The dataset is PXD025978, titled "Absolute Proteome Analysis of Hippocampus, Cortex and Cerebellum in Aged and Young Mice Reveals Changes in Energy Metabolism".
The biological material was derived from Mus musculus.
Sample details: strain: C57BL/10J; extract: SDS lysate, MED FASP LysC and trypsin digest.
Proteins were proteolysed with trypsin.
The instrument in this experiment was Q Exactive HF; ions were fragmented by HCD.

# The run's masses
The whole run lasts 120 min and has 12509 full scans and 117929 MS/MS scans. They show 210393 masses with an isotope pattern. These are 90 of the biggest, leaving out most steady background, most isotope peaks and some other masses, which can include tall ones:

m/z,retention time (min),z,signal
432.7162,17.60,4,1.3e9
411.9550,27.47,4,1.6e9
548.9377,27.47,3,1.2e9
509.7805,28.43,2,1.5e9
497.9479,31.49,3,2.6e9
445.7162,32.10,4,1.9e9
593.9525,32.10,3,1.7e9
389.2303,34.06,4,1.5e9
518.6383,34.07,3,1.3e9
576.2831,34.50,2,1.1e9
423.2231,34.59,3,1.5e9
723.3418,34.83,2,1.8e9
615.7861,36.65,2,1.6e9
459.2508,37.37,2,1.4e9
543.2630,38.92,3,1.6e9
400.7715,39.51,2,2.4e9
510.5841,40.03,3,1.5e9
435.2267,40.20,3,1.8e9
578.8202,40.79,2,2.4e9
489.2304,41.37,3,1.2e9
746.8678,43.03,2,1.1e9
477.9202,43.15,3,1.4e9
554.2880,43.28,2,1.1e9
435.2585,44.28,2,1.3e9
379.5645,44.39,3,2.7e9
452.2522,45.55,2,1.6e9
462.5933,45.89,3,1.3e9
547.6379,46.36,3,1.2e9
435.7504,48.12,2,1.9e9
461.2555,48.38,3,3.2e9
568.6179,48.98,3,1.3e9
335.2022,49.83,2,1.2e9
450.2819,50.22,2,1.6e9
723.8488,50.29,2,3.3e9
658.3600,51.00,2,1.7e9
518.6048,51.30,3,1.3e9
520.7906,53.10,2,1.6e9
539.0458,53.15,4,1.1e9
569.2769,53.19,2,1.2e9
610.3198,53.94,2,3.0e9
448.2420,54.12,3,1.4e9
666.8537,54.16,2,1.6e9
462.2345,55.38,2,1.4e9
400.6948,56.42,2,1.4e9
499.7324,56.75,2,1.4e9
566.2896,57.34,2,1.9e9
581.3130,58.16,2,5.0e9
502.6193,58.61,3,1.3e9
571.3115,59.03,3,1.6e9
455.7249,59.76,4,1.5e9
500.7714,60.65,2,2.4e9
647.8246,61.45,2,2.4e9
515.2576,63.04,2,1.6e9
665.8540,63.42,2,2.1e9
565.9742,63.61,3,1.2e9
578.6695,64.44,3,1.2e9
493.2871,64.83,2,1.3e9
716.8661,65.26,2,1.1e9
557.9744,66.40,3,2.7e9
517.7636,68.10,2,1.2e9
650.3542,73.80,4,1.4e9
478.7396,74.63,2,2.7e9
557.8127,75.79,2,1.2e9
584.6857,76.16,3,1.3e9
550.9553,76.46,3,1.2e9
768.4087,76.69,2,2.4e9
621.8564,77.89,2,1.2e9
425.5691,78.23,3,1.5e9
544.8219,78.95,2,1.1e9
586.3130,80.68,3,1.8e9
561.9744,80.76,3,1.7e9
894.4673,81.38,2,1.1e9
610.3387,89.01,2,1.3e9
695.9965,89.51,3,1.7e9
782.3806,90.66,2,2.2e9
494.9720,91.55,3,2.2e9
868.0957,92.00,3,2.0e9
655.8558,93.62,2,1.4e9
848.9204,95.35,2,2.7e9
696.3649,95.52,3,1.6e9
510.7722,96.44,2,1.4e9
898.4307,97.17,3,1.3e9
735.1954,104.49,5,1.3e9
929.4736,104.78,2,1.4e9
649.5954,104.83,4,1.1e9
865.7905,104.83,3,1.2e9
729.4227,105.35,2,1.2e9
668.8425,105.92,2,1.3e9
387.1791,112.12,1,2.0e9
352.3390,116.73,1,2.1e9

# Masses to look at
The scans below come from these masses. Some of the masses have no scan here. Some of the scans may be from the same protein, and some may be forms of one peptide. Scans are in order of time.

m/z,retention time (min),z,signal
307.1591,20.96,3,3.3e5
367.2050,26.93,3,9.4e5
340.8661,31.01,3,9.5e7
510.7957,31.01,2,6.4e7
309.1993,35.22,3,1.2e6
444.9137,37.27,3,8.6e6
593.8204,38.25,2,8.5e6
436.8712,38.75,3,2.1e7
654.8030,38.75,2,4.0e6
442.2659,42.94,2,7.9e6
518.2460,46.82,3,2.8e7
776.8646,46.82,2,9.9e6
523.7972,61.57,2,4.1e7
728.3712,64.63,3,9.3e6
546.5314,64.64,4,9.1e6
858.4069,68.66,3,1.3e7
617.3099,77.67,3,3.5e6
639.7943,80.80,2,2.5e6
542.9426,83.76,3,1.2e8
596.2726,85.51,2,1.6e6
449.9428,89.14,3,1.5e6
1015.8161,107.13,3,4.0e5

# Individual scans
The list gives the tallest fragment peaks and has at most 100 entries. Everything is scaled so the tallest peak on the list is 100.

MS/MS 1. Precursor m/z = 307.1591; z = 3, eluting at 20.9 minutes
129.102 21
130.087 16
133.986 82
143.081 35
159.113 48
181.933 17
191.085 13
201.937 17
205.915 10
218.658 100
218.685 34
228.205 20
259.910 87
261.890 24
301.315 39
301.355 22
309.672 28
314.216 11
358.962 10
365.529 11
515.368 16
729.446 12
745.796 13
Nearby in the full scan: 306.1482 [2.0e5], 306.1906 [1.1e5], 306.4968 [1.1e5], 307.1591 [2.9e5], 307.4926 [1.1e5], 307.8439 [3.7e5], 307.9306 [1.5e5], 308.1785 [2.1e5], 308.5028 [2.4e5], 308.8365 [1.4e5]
Interpreted peaks: no ion series assigned
Best hit: no reliable match

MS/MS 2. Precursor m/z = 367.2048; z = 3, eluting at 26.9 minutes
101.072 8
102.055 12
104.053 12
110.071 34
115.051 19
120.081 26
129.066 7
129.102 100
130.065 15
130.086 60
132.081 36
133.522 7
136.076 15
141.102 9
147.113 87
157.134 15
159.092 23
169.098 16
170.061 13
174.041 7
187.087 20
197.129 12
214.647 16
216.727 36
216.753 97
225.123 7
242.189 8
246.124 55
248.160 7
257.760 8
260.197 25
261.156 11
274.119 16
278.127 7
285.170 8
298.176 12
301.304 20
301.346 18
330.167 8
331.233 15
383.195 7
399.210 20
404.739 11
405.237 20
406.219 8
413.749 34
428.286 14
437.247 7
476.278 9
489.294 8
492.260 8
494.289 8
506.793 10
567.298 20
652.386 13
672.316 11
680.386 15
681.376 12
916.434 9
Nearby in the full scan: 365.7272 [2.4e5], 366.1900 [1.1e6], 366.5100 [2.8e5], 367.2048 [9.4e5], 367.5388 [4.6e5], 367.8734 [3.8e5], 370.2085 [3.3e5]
Interpreted peaks:
y1: 147.113
y2: 260.197
y3: 331.233
y4: 428.286
y4^2: 214.647
y7^2: 413.749
y8^2: 506.793
b2: 274.119
b5: 672.316
y1-18: 129.102
y1-17: 130.086
y7-17^2: 405.237
a2: 246.124
internal-QRN: 399.210
Imm-Q: 101.072
Imm-W: 159.092
Best hit: SWQRNPALK, probability 0.99
Source protein: Neurochondrin (Ncdn, Q9Z0E0)

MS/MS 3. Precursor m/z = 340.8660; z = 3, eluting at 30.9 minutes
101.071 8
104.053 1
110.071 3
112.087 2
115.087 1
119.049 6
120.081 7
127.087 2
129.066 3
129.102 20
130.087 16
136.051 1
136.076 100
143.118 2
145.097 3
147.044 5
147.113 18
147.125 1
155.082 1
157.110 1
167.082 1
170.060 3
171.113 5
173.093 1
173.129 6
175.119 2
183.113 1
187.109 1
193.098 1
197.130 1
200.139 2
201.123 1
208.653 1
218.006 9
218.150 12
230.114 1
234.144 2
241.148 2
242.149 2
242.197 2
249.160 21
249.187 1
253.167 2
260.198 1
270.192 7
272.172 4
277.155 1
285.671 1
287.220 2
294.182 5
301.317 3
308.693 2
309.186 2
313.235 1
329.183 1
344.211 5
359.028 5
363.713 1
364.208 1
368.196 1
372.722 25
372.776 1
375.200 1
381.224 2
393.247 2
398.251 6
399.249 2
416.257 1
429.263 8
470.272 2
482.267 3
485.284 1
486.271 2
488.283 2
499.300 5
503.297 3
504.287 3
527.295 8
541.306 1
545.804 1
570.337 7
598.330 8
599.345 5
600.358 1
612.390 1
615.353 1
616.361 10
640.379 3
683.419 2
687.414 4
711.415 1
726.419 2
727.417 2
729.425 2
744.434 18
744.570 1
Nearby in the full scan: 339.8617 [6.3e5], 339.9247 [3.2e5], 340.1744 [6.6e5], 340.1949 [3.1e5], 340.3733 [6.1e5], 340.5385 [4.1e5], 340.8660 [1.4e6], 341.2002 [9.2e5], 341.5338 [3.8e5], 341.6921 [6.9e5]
Interpreted peaks:
y1: 147.113
y2: 218.150
y4: 503.297
y5^2: 308.693
y6: 687.414
y6^2: 344.211
y7: 744.434
y7^2: 372.722
y8^2: 429.263
b2: 277.155
y1-18: 129.102
y1-17: 130.087
y2-18: 200.139
y2-17: 201.123
y3-18: 329.183
y4-18: 485.284
y4-17: 486.271
y5-17: 599.345
y7-18: 726.419
y7-18^2: 363.713
y7-17^2: 364.208
a2: 249.160
internal-GA-28: 101.071
internal-GA: 129.066
internal-LG-28: 143.118
internal-LG: 171.113
internal-LGA: 242.149
internal-LR-28: 242.197
internal-LR: 270.192
internal-GALR: 398.251
internal-ALRE: 470.272
Imm-R-17: 112.087
Imm-Y: 136.076
Best hit: YLGALREAK, probability 0.99
Source protein: Neurochondrin (Ncdn, Q9Z0E0)

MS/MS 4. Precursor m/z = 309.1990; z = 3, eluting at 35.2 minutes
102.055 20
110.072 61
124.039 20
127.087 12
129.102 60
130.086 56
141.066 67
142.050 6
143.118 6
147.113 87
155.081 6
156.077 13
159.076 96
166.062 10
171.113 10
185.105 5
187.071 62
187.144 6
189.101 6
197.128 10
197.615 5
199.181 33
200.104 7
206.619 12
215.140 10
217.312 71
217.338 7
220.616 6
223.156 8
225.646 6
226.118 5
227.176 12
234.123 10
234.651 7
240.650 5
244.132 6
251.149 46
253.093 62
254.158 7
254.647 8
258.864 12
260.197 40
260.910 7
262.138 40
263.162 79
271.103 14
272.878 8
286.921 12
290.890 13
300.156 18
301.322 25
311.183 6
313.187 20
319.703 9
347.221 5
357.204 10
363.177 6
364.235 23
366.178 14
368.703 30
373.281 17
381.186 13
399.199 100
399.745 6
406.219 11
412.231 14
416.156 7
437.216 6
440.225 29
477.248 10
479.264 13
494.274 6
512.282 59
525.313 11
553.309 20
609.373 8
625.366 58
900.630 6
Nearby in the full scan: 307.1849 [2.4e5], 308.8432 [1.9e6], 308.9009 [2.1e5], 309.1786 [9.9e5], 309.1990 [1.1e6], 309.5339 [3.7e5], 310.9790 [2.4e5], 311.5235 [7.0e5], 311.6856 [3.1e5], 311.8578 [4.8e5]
Interpreted peaks:
y1: 147.113
y2: 260.197
y3: 373.281
y3^2: 187.144
b2: 155.081
b3: 311.183
b4: 440.225
b4^2: 220.616
b5: 553.309
y1-18: 129.102
y1-17: 130.086
a2: 127.087
a4: 412.231
a5: 525.313
Imm-E: 102.055
Best hit: GPREILIK, probability 0.99
Source protein: Neurochondrin (Ncdn, Q9Z0E0)

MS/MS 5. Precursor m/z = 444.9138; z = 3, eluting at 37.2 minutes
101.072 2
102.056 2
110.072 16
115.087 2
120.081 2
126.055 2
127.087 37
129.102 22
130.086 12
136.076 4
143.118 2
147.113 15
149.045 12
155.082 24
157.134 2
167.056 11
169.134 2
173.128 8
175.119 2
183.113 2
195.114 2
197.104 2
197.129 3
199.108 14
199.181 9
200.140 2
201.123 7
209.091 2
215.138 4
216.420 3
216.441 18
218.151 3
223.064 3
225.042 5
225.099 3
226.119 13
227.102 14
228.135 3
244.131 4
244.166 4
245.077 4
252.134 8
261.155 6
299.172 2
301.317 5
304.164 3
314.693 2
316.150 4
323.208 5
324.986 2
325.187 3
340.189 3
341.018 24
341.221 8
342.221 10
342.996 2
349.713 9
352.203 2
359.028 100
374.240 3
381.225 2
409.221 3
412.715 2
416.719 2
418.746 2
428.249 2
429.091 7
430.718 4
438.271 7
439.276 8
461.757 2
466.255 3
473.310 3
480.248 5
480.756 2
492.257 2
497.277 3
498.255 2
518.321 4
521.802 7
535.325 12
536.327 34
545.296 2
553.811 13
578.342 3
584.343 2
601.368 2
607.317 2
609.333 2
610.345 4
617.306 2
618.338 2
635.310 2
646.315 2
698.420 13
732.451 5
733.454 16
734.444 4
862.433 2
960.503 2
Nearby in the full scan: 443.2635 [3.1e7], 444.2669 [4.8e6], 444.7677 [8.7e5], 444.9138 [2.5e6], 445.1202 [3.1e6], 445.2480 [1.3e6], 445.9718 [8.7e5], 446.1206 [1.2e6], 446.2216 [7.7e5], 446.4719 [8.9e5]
Interpreted peaks:
y1: 147.113
y2: 261.155
y3: 374.240
y4: 473.310
y5: 601.368
y6: 698.420
y6^2: 349.713
y8^2: 461.757
y9^2: 497.277
y10^2: 553.811
y11^2: 618.338
b2: 227.102
b3: 340.189
b5: 498.255
b6: 635.310
b8^2: 430.718
b9^2: 480.248
y1-18: 129.102
y1-17: 130.086
y2-17: 244.131
y5-17: 584.343
y11-18^2: 609.333
b2-18: 209.091
b6-18: 617.306
a2: 199.108
a6: 607.317
internal-PQV: 325.187
internal-QVL: 341.221
internal-LASH: 409.221
internal-PQVL: 438.271
Imm-Q: 101.072
Imm-E: 102.056
Imm-H: 110.072
Best hit: PELASHPQVLNK, probability 0.99
Source protein: Neurochondrin (Ncdn, Q9Z0E0)

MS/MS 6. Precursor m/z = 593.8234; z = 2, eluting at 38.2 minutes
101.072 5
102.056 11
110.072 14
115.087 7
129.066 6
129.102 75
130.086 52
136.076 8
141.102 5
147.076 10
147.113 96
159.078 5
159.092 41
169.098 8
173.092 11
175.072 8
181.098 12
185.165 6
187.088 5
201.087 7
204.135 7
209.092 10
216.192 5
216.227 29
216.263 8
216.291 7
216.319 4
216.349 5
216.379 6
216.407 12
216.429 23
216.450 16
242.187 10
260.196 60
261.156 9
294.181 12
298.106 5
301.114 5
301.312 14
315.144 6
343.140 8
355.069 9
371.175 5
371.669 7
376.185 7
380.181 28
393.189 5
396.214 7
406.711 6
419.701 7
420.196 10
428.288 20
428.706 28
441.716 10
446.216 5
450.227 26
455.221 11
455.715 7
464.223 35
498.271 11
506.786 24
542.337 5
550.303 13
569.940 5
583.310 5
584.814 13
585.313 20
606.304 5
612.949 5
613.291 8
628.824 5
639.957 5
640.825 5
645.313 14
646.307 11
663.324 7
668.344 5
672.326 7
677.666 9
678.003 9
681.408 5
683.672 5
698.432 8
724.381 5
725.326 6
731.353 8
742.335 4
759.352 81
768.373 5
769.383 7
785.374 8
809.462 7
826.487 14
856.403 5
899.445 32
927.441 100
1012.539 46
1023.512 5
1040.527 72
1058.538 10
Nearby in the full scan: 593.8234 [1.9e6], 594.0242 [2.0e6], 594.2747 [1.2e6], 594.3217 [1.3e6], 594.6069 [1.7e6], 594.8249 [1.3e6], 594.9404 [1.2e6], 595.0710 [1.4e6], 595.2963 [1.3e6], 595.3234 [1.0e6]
Compared with scan 2, the neutral mass is about 87.04 Da heavier. The peaks in common include that scan's y1, y2, y4 and y8^2. Shifted by that mass: scan 2's b5 to 759.352 (b6 here).
Interpreted peaks:
y1: 147.113
y2: 260.196
y4: 428.288
y5: 542.337
y6: 698.432
y7: 826.487
y8^2: 506.786
y9^2: 550.303
b2: 175.072
b5: 645.313
b6: 759.352
b6^2: 380.181
b7: 856.403
b7^2: 428.706
b8: 927.441
b8^2: 464.223
b9: 1040.527
y1-18: 129.102
y1-17: 130.086
y2-18: 242.187
y6-17: 681.408
y7-17: 809.462
y8-17^2: 498.271
b3-18: 343.140
b6-17: 742.335
b6-18^2: 371.175
b6-17^2: 371.669
b7-18^2: 419.701
b7-17^2: 420.196
b8-18^2: 455.221
b8-17^2: 455.715
b9-17: 1023.512
a2: 147.076
a6: 731.353
a8: 899.445
parent-18^2: 584.814
parent-17^2: 585.313
internal-PA-28: 141.102
internal-PA: 169.098
internal-WQ: 315.144
Imm-Q: 101.072
Imm-W: 159.092
Best hit: SSWQRNPALK, probability 0.90
Source protein: Neurochondrin (Ncdn, Q9Z0E0)

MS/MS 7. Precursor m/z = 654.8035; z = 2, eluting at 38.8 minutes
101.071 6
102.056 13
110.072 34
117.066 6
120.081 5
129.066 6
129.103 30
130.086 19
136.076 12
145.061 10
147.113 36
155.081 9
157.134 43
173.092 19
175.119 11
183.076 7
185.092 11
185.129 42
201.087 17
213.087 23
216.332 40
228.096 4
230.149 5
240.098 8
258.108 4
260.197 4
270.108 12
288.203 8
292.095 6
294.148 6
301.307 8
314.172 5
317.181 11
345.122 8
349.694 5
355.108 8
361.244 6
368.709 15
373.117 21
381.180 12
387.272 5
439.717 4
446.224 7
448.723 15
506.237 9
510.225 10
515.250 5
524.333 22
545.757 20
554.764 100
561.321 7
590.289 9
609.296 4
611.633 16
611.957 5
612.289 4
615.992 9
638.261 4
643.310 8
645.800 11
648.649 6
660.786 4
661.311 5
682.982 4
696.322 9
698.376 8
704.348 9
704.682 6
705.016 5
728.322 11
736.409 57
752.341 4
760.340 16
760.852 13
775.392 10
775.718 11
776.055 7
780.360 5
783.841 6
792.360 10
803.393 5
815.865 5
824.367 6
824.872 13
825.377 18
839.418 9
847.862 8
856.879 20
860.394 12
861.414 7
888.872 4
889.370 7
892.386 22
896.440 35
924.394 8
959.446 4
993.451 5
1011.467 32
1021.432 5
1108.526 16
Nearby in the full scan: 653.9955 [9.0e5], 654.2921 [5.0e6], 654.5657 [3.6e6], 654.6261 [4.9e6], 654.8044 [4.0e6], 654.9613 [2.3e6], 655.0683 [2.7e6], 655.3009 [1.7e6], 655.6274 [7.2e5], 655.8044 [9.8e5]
Interpreted peaks:
y1: 175.119
y2: 288.203
y3: 387.272
y4: 524.333
y6: 736.409
y6^2: 368.709
y7: 839.418
y8: 896.440
y8^2: 448.723
y9: 1011.467
y9^2: 506.237
y10: 1108.526
y10^2: 554.764
y11^2: 590.289
b2: 201.087
y8-18^2: 439.717
y9-18: 993.451
y10-18^2: 545.757
b2-18: 183.076
a1: 102.056
a2: 173.092
parent-18^2: 645.800
internal-PDG: 270.108
internal-PDGC: 373.117
Imm-H: 110.072
Best hit: EAPDGCPDHVLR, probability 0.99
Source protein: Neurochondrin (Ncdn, Q9Z0E0)

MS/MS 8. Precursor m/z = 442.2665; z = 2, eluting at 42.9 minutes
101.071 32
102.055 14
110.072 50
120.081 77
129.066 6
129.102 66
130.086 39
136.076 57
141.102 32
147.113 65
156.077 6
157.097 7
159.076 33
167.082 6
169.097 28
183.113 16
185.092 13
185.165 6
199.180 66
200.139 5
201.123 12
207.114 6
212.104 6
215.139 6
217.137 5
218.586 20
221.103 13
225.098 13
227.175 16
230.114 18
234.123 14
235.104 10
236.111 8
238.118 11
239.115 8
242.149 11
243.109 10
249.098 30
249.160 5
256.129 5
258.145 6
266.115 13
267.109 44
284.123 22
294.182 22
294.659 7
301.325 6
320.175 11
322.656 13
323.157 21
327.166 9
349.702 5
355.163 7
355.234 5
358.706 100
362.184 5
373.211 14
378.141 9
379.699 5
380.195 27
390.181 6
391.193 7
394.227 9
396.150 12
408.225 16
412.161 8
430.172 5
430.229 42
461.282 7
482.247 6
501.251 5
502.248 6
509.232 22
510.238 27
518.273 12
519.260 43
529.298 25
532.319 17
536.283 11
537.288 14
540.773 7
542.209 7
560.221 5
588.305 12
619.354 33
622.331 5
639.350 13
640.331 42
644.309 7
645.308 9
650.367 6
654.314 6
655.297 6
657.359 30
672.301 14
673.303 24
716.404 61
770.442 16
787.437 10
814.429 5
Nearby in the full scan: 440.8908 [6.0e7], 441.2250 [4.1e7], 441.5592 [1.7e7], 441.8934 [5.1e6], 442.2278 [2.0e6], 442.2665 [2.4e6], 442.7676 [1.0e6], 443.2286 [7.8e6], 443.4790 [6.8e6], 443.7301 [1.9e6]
Interpreted peaks:
y1: 147.113
y3: 373.211
y4: 430.229
y5: 529.298
y6: 657.359
y7: 770.442
b2: 227.175
b3: 355.234
y1-18: 129.102
y1-17: 130.086
y2-18: 258.145
y6-18: 639.350
y6-17: 640.331
y6-18^2: 320.175
a2: 199.180
internal-GPE-18: 266.115
internal-GPE: 284.123
Imm-Q: 101.071
Imm-E: 102.055
Best hit: LLQVGPEK, probability 0.99
Source protein: Neurochondrin (Ncdn, Q9Z0E0)

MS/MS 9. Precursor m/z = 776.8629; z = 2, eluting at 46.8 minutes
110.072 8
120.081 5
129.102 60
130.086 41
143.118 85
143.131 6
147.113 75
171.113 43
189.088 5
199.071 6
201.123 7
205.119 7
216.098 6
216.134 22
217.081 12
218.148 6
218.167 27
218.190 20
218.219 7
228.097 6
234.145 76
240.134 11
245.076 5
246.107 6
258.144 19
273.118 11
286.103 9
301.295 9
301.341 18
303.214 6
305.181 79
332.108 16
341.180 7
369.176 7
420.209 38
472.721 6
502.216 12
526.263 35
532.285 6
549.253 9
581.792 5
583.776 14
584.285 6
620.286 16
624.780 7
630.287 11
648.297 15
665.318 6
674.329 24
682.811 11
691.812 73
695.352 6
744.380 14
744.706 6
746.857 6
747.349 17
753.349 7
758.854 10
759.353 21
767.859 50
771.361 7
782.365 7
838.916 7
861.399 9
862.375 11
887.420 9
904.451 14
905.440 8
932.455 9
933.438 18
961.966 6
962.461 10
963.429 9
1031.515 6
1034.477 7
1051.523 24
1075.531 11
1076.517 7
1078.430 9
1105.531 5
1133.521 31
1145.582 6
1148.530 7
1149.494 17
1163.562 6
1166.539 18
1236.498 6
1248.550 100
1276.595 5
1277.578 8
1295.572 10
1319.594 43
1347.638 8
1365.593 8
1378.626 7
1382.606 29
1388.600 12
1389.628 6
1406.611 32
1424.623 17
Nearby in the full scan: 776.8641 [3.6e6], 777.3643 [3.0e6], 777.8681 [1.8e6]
Interpreted peaks:
y1: 147.113
y2: 234.145
y3: 305.181
y4: 420.209
y5: 549.253
y6: 620.286
y8: 904.451
y9: 1051.523
y9^2: 526.263
y10: 1166.539
y10^2: 583.776
y11: 1295.572
y11^2: 648.297
y12: 1382.606
y12^2: 691.812
b2: 171.113
b3: 258.144
b5: 502.216
b8: 933.438
b10: 1133.521
b11: 1248.550
b11^2: 624.780
b12: 1319.594
b13: 1406.611
y1-18: 129.102
y1-17: 130.086
y2-18: 216.134
y7-17: 759.353
y8-17: 887.420
y9-17: 1034.477
y10-18: 1148.530
y11-18: 1277.578
y12-17: 1365.593
y12-18^2: 682.811
b3-18: 240.134
b4-18: 369.176
b13-18: 1388.600
a2: 143.118
a10: 1105.531
a13: 1378.626
parent-18^2: 767.859
internal-SE-28: 189.088
internal-SE-18: 199.071
internal-LS: 201.123
internal-SE: 217.081
internal-ED: 245.076
internal-SED: 332.108
Imm-F: 120.081
Best hit: GLSEDFQRAEDASK, probability 0.99
Source protein: Neurochondrin (Ncdn, Q9Z0E0)

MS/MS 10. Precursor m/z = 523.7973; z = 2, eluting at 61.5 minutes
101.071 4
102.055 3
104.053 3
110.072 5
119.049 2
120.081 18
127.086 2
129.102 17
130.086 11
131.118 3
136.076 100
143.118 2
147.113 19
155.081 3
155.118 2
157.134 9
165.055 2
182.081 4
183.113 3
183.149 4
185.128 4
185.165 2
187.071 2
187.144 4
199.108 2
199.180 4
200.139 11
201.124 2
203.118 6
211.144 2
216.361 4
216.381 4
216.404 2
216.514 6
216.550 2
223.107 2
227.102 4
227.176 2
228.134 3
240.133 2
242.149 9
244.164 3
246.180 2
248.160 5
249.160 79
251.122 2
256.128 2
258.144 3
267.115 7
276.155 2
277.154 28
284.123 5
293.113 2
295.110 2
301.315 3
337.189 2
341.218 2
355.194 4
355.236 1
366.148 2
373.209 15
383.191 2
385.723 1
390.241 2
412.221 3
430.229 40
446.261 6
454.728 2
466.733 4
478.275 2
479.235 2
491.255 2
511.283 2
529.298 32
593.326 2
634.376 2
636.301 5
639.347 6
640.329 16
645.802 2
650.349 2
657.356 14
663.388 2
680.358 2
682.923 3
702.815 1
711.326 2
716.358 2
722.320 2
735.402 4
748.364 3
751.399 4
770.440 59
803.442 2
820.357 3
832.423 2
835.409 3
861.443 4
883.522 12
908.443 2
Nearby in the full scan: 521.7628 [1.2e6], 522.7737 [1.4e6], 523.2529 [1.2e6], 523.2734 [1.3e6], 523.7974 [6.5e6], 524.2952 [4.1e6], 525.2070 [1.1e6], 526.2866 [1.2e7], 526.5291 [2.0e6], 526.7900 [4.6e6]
Relative to scan 8, this peptide measures about 163.06 Da heavier. The peaks in common include scan 8's y1, y3, y4, y5, y6 and y7. Shifted by that mass: that scan's b2 to 390.241 (b3 here).
Interpreted peaks:
y1: 147.113
y2: 276.155
y3: 373.209
y4: 430.229
y5: 529.298
y6: 657.356
y7: 770.440
y7^2: 385.723
y8: 883.522
b2: 277.154
b3: 390.241
y1-18: 129.102
y1-17: 130.086
y2-18: 258.144
y3-18: 355.194
y4-18: 412.221
y5-18: 511.283
y6-18: 639.347
y6-17: 640.329
a2: 249.160
internal-GP-28: 127.086
internal-GP: 155.081
internal-PE-28: 199.108
internal-LL-28: 199.180
internal-QV-28: 200.139
internal-PE: 227.102
internal-LL: 227.176
internal-QV: 228.134
internal-LQ: 242.149
internal-GPE: 284.123
internal-LQV: 341.218
internal-LLQ: 355.236
internal-VGPE: 383.191
Imm-Q: 101.071
Imm-E: 102.055
Imm-Y: 136.076
Best hit: YLLQVGPEK, probability 0.99
Source protein: Neurochondrin (Ncdn, Q9Z0E0)

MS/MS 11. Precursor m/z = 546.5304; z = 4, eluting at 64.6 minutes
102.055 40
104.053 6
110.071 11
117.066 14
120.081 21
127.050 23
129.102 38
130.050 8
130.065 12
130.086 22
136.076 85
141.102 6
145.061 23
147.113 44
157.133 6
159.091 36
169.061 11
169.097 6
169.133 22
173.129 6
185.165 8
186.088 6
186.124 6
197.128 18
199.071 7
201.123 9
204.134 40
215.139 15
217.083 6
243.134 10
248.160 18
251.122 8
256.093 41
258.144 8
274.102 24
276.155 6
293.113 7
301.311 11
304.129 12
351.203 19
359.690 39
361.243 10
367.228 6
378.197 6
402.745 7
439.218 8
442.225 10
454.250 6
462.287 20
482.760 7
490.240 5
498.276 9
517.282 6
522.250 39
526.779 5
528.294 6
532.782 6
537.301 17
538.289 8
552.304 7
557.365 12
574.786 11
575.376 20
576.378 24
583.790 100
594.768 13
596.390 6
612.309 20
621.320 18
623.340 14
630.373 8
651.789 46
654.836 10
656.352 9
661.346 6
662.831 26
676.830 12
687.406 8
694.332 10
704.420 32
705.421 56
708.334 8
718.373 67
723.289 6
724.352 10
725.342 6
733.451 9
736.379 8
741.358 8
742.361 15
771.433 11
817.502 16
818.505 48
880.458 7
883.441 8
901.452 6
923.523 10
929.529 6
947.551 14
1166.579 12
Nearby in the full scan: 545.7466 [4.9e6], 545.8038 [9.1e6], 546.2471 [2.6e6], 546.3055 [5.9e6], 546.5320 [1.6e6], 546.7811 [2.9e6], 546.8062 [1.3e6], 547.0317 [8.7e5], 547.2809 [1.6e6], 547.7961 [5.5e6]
Interpreted peaks:
y1: 147.113
y4: 378.197
y6: 522.250
y7: 621.320
y8: 718.373
y8^2: 359.690
b6: 596.390
b7: 733.451
b7^2: 367.228
b8^2: 402.745
b9^2: 454.250
b10^2: 482.760
b12: 1166.579
b12^2: 583.790
b13^2: 676.830
y1-18: 129.102
y1-17: 130.086
b12-18^2: 574.786
a2: 157.133
Imm-H: 110.071
Imm-W: 159.091
Best hit: LAARLAHACGSDWIPVGSSGSK, probability 0.98
Source protein: Neurochondrin (Ncdn, Q9Z0E0)
Probably co-isolated: GSELEITLTK, charge 2, m/z 545.80; its peaks: b2 145.061, y2 248.160, b3 274.102, y3 361.243, y5 575.376, y6 704.420, y7 817.502

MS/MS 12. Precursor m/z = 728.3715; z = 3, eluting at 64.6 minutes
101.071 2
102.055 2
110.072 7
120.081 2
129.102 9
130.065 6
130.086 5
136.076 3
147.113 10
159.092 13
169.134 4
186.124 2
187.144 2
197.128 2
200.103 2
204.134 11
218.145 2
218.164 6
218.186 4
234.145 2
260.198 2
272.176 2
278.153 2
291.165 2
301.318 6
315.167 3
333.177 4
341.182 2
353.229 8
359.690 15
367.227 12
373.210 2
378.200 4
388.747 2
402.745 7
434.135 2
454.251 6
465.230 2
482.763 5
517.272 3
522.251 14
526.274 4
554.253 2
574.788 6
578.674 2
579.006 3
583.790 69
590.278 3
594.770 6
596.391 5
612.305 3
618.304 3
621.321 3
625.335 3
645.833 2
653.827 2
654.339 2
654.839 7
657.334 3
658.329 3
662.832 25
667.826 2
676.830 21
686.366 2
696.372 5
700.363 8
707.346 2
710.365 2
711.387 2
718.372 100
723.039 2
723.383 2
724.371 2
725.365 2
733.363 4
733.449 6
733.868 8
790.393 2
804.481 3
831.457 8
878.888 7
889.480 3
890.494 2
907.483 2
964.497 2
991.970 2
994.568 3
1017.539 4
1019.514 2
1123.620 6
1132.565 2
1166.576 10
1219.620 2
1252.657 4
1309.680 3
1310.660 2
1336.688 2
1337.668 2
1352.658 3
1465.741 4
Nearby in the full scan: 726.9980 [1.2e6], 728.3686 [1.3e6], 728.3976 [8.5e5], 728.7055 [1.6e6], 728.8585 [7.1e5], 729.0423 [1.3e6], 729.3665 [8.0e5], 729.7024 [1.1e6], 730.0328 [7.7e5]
The same neutral mass as scan 11, in a different charge state and at about the same time. Recurring here: scan 11's b12^2, b13^2, y1, y4, y6, y7, y8 and y8^2.
Interpreted peaks:
y1: 147.113
y2: 234.145
y3: 291.165
y4: 378.200
y5: 465.230
y6: 522.251
y7: 621.321
y8: 718.372
y8^2: 359.690
y9: 831.457
y10: 1017.539
y11: 1132.565
b6: 596.391
b7: 733.449
b7^2: 367.227
b8: 804.481
b8^2: 402.745
b9: 907.483
b9^2: 454.251
b10^2: 482.763
b11^2: 526.274
b12: 1166.576
b12^2: 583.790
b13: 1352.658
b13^2: 676.830
b14: 1465.741
b14^2: 733.363
y1-18: 129.102
y1-17: 130.086
y8-18: 700.363
b9-18: 889.480
b11-18^2: 517.272
b12-18^2: 574.788
b13-18^2: 667.826
b14-18^2: 724.371
internal-PV-28: 169.134
internal-PV: 197.128
internal-PVGS: 341.182
Imm-H: 110.072
Imm-W: 159.092
Best hit: LAARLAHACGSDWIPVGSSGSK, probability 0.99
Source protein: Neurochondrin (Ncdn, Q9Z0E0)

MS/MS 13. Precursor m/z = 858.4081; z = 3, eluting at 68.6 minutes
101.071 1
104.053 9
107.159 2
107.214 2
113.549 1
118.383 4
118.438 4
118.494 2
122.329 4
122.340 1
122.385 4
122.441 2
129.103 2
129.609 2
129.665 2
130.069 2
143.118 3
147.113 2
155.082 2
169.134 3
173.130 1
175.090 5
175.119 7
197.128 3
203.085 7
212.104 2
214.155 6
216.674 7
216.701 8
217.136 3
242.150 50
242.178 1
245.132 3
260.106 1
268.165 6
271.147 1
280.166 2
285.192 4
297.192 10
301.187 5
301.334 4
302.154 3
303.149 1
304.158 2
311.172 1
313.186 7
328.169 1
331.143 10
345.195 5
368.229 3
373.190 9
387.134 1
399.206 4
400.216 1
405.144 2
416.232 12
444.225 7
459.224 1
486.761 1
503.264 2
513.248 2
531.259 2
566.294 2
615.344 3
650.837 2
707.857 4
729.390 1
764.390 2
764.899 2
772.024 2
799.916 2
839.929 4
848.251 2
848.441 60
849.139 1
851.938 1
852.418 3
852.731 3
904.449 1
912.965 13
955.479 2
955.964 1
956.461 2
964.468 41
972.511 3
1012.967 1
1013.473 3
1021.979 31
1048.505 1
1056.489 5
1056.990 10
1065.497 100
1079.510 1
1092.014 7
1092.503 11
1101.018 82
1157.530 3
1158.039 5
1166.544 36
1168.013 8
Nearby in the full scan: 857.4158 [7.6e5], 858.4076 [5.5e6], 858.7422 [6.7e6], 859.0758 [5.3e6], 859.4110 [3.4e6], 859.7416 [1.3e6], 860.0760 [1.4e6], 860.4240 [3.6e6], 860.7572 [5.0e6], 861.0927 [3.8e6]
Interpreted peaks:
y1: 175.119
y2: 304.158
y5: 615.344
y6: 729.390
y8: 972.511
y8^2: 486.761
y11^2: 650.837
y12^2: 707.857
y13^2: 764.390
y14^2: 799.916
y15^2: 848.441
y16^2: 912.965
y17^2: 964.468
y18^2: 1021.979
y19^2: 1065.497
y20^2: 1101.018
y21^2: 1166.544
b3: 242.150
b4: 373.190
b5: 444.225
b6: 531.259
y3-17: 400.216
y15-17^2: 839.929
y16-17^2: 904.449
y17-17^2: 955.964
y18-18^2: 1012.967
y18-17^2: 1013.473
y19-18^2: 1056.489
y19-17^2: 1056.990
y20-18^2: 1092.014
y20-17^2: 1092.503
y21-18^2: 1157.530
b6-18: 513.248
a2: 101.071
a3: 214.155
a4: 345.195
a5: 416.232
a6: 503.264
parent-17^3: 852.731
internal-MA-28: 175.090
internal-MA: 203.085
internal-NP: 212.104
internal-IM-28: 217.136
internal-IM: 245.132
internal-GIM: 302.154
internal-MASD: 405.144
Imm-M: 104.053
y17-17^2 isotope: 956.461
y21-18^2 isotope: 1158.039
Best hit: AGIMASDCEPALNQAESRNPTLER, probability 0.99
Source protein: Neurochondrin (Ncdn, Q9Z0E0)

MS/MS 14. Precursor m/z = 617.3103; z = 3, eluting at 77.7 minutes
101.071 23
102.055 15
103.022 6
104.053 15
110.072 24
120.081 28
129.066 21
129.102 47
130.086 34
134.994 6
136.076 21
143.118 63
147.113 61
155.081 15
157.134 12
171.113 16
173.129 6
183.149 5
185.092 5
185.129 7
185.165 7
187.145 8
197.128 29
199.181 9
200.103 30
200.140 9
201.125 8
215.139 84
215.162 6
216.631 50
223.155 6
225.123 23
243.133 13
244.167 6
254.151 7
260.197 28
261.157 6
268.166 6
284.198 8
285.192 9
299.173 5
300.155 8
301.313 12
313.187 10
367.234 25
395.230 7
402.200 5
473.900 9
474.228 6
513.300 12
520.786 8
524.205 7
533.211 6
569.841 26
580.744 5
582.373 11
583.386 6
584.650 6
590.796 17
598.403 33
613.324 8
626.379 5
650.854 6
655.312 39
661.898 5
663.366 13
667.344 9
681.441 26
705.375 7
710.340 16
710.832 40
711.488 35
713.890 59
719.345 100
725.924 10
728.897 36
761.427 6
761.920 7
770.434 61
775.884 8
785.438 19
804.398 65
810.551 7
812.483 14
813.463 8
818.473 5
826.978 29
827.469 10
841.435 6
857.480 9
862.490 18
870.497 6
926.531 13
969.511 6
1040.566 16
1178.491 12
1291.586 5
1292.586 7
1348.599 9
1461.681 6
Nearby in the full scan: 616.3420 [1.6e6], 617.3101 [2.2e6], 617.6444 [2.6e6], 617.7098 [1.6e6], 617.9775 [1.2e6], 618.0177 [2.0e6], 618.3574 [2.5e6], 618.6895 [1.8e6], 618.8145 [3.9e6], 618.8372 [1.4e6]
Interpreted peaks:
y1: 147.113
y2: 260.197
y3^2: 187.145
y10^2: 590.796
y11^2: 655.312
y12^2: 719.345
y13^2: 775.884
y14^2: 804.398
b2: 243.133
b3: 300.155
y1-18: 129.102
y1-17: 130.086
y7-17^2: 402.200
y11-17: 1292.586
y12-18^2: 710.340
y12-17^2: 710.832
b2-18: 225.123
b4-18: 395.230
a1: 102.055
a2: 215.139
internal-LGI: 284.198
internal-GIQ: 299.173
Imm-Q: 101.071
Best hit: ELGIQECTRCEQSLLK, probability 0.99
Source protein: Neurochondrin (Ncdn, Q9Z0E0)

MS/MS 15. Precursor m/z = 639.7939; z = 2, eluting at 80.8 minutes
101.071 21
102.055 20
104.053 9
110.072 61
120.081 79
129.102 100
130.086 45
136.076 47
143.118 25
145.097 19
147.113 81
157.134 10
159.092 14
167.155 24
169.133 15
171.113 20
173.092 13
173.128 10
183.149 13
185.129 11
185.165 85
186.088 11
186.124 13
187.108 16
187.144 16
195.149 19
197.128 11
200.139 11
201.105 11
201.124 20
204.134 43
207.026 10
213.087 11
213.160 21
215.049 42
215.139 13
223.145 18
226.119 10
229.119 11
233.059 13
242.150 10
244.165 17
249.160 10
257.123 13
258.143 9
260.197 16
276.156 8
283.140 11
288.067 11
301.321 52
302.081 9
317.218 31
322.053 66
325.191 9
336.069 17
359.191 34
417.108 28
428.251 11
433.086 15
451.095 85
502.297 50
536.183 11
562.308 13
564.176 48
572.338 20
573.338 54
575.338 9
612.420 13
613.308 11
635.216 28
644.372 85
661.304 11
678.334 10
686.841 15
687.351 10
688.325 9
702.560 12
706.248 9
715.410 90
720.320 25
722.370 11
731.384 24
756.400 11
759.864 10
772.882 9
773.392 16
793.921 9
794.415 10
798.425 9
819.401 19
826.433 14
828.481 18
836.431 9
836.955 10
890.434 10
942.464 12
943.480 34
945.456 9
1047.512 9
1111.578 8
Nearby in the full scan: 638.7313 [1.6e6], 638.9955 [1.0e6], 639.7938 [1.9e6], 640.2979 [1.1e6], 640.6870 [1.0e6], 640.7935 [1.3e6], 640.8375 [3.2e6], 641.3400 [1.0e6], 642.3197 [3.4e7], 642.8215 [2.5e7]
Interpreted peaks:
y1: 147.113
y2: 204.134
y3: 317.218
y5: 502.297
y6: 573.338
y7: 644.372
y8: 715.410
b2: 233.059
b3: 336.069
b4: 451.095
b5: 564.176
b6: 635.216
b7: 706.248
y1-18: 129.102
y1-17: 130.086
y2-18: 186.124
y2-17: 187.108
y4-17: 428.251
b2-18: 215.049
b4-18: 433.086
a1: 102.055
a5: 536.183
internal-AGQ: 257.123
internal-CCD: 322.053
Imm-Q: 101.071
Best hit: (ac)-SCCDLAAAGQLGK, probability 0.99
Source protein: Neurochondrin (Ncdn, Q9Z0E0)

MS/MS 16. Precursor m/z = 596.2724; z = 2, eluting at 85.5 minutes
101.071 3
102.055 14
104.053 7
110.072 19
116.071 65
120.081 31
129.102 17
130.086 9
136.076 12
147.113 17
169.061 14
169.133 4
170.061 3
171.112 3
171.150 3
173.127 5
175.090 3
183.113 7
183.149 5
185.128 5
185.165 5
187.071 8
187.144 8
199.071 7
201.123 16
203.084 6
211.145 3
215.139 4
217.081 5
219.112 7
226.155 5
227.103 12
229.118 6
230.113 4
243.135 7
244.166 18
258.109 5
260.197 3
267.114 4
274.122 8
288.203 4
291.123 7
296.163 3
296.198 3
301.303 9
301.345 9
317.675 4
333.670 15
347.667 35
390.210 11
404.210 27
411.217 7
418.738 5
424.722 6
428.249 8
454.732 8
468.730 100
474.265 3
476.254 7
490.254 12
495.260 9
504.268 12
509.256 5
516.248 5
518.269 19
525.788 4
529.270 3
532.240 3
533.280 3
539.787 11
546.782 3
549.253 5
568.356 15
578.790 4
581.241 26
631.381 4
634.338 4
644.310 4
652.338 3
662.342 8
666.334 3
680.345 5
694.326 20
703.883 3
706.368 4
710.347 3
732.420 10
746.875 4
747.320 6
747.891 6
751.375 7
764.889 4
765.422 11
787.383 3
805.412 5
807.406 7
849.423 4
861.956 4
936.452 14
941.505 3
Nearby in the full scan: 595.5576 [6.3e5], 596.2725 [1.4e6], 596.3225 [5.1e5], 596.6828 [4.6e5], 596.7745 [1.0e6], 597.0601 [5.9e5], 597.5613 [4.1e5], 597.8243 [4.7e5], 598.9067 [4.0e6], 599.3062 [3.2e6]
Interpreted peaks:
y1: 116.071
b2: 203.084
b3: 274.122
b5: 516.248
b6: 644.310
b7: 747.320
y2-18: 227.103
a2: 175.090
Imm-Q: 101.071
Imm-E: 102.055
Imm-M: 104.053
Best hit: MAALEQCLSEP, probability 0.90
Source protein: Neurochondrin (Ncdn, Q9Z0E0)

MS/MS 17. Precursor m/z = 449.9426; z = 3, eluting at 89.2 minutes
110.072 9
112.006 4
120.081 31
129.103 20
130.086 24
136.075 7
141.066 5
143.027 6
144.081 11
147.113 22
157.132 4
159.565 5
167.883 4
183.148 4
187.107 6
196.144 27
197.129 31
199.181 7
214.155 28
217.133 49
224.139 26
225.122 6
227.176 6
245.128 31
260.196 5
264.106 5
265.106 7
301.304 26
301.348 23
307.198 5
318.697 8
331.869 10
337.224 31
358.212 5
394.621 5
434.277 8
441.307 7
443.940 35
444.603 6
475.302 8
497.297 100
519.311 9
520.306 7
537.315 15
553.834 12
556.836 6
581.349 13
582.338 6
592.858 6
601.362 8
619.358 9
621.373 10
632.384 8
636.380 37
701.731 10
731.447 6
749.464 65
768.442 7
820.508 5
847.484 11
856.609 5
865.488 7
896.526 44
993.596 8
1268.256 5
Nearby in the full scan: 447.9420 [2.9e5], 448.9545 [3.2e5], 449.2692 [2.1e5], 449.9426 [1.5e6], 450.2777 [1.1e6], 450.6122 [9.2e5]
Interpreted peaks:
y1: 147.113
y4: 537.315
y5: 636.380
y5^2: 318.697
y6: 749.464
y7: 896.526
y8: 993.596
y8^2: 497.297
y8^3: 331.869
y9^2: 553.834
b10^2: 601.362
y1-18: 129.103
y1-17: 130.086
y5-17: 619.358
b2-18: 224.139
b2-17: 225.122
b3-18: 337.224
b4-18: 434.277
b5-18: 581.349
b5-17: 582.338
b8-18^2: 475.302
b9-18^2: 556.836
a2: 214.155
parent-18^3: 443.940
internal-LL-28: 199.181
internal-PF-28: 217.133
internal-LL: 227.176
internal-PF: 245.128
internal-LPF: 358.212
Imm-F: 120.081
Imm-Y: 136.075
Best hit: QLLPFLVRYAK, probability 0.99
Source protein: Neurochondrin (Ncdn, Q9Z0E0)

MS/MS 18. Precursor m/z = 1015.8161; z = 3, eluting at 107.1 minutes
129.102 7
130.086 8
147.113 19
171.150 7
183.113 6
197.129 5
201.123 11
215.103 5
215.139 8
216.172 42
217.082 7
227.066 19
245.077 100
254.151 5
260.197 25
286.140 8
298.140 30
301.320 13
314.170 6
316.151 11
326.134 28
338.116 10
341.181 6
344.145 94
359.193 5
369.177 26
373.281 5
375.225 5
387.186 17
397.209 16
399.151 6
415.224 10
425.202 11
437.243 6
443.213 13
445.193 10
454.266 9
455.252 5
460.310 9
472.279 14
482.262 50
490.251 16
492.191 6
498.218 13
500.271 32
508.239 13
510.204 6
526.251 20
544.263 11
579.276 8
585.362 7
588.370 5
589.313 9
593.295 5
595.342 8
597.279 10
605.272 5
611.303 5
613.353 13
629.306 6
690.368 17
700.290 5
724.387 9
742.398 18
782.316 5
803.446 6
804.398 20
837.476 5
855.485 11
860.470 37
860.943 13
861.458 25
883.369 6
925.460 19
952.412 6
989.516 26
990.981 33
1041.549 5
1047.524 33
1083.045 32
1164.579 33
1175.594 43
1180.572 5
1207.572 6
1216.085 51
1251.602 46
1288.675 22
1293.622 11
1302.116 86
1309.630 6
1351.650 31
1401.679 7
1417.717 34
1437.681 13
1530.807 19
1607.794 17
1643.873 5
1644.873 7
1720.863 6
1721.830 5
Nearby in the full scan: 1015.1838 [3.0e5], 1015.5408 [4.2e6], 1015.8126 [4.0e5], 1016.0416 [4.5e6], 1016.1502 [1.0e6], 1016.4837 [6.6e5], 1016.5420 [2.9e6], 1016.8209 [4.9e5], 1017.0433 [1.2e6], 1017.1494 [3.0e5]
Compared with scan 14, the neutral mass is about 1195.52 Da heavier. The peaks in common include scan 14's y1, y2 and y14^2.
Interpreted peaks:
y1: 147.113
y2: 260.197
y3: 373.281
y4: 460.310
y5: 588.370
y10: 1180.572
y11: 1309.630
y12: 1437.681
y14: 1607.794
y14^2: 804.398
y15: 1720.863
y15^2: 860.943
y16^2: 925.460
y17^2: 990.981
y18^2: 1047.524
y19^2: 1083.045
y20^2: 1164.579
y21^2: 1216.085
y22^2: 1251.602
y23^2: 1302.116
y24^2: 1351.650
b2: 245.077
b3: 344.145
b4: 443.213
b5: 544.263
b9: 952.412
y1-18: 129.102
y1-17: 130.086
y21-17^2: 1207.572
y23-17^2: 1293.622
b2-18: 227.066
b3-18: 326.134
b4-18: 425.202
b5-18: 526.251
b6-18: 597.279
b7-18: 700.290
a2: 217.082
a3: 316.151
internal-VT-18: 183.113
internal-VT: 201.123
internal-DV: 215.103
internal-DVV: 314.170
internal-ACY: 338.116
Best hit: EDVVTACYALMELGIQECTRCEQSLLK, probability 0.99
Source protein: Neurochondrin (Ncdn, Q9Z0E0)

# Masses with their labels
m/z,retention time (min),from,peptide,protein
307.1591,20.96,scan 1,unknown,-
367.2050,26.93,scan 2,SWQRNPALK,Ncdn
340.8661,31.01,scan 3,YLGALREAK,Ncdn
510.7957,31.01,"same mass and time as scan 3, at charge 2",YLGALREAK,Ncdn
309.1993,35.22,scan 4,GPREILIK,Ncdn
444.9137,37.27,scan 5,PELASHPQVLNK,Ncdn
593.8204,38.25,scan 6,SSWQRNPALK,Ncdn
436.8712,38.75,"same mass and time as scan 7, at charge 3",EAPDGCPDHVLR,Ncdn
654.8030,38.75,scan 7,EAPDGCPDHVLR,Ncdn
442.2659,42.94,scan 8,LLQVGPEK,Ncdn
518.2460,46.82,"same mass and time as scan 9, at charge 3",GLSEDFQRAEDASK,Ncdn
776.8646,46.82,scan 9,GLSEDFQRAEDASK,Ncdn
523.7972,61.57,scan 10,YLLQVGPEK,Ncdn
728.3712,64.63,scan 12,LAARLAHACGSDWIPVGSSGSK,Ncdn
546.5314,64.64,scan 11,LAARLAHACGSDWIPVGSSGSK,Ncdn
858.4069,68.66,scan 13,AGIMASDCEPALNQAESRNPTLER,Ncdn
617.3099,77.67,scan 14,ELGIQECTRCEQSLLK,Ncdn
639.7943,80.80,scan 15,(ac)-SCCDLAAAGQLGK,Ncdn
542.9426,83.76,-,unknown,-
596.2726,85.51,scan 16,MAALEQCLSEP,Ncdn
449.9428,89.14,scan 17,QLLPFLVRYAK,Ncdn
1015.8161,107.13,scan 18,EDVVTACYALMELGIQECTRCEQSLLK,Ncdn

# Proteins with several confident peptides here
- Scans 2, 3, 4, 5, 6, 7, 8, 9, 10, 11, 12, 13, 14, 15, 16, 17 and 18: 16 peptides of Neurochondrin (Ncdn, Q9Z0E0). These scans cover residues 2-47, 93-104, 118-129, 224-237, 274-305, 331-357, 378-386, 416-426, 476-483 and 719-729 of its 729 residues.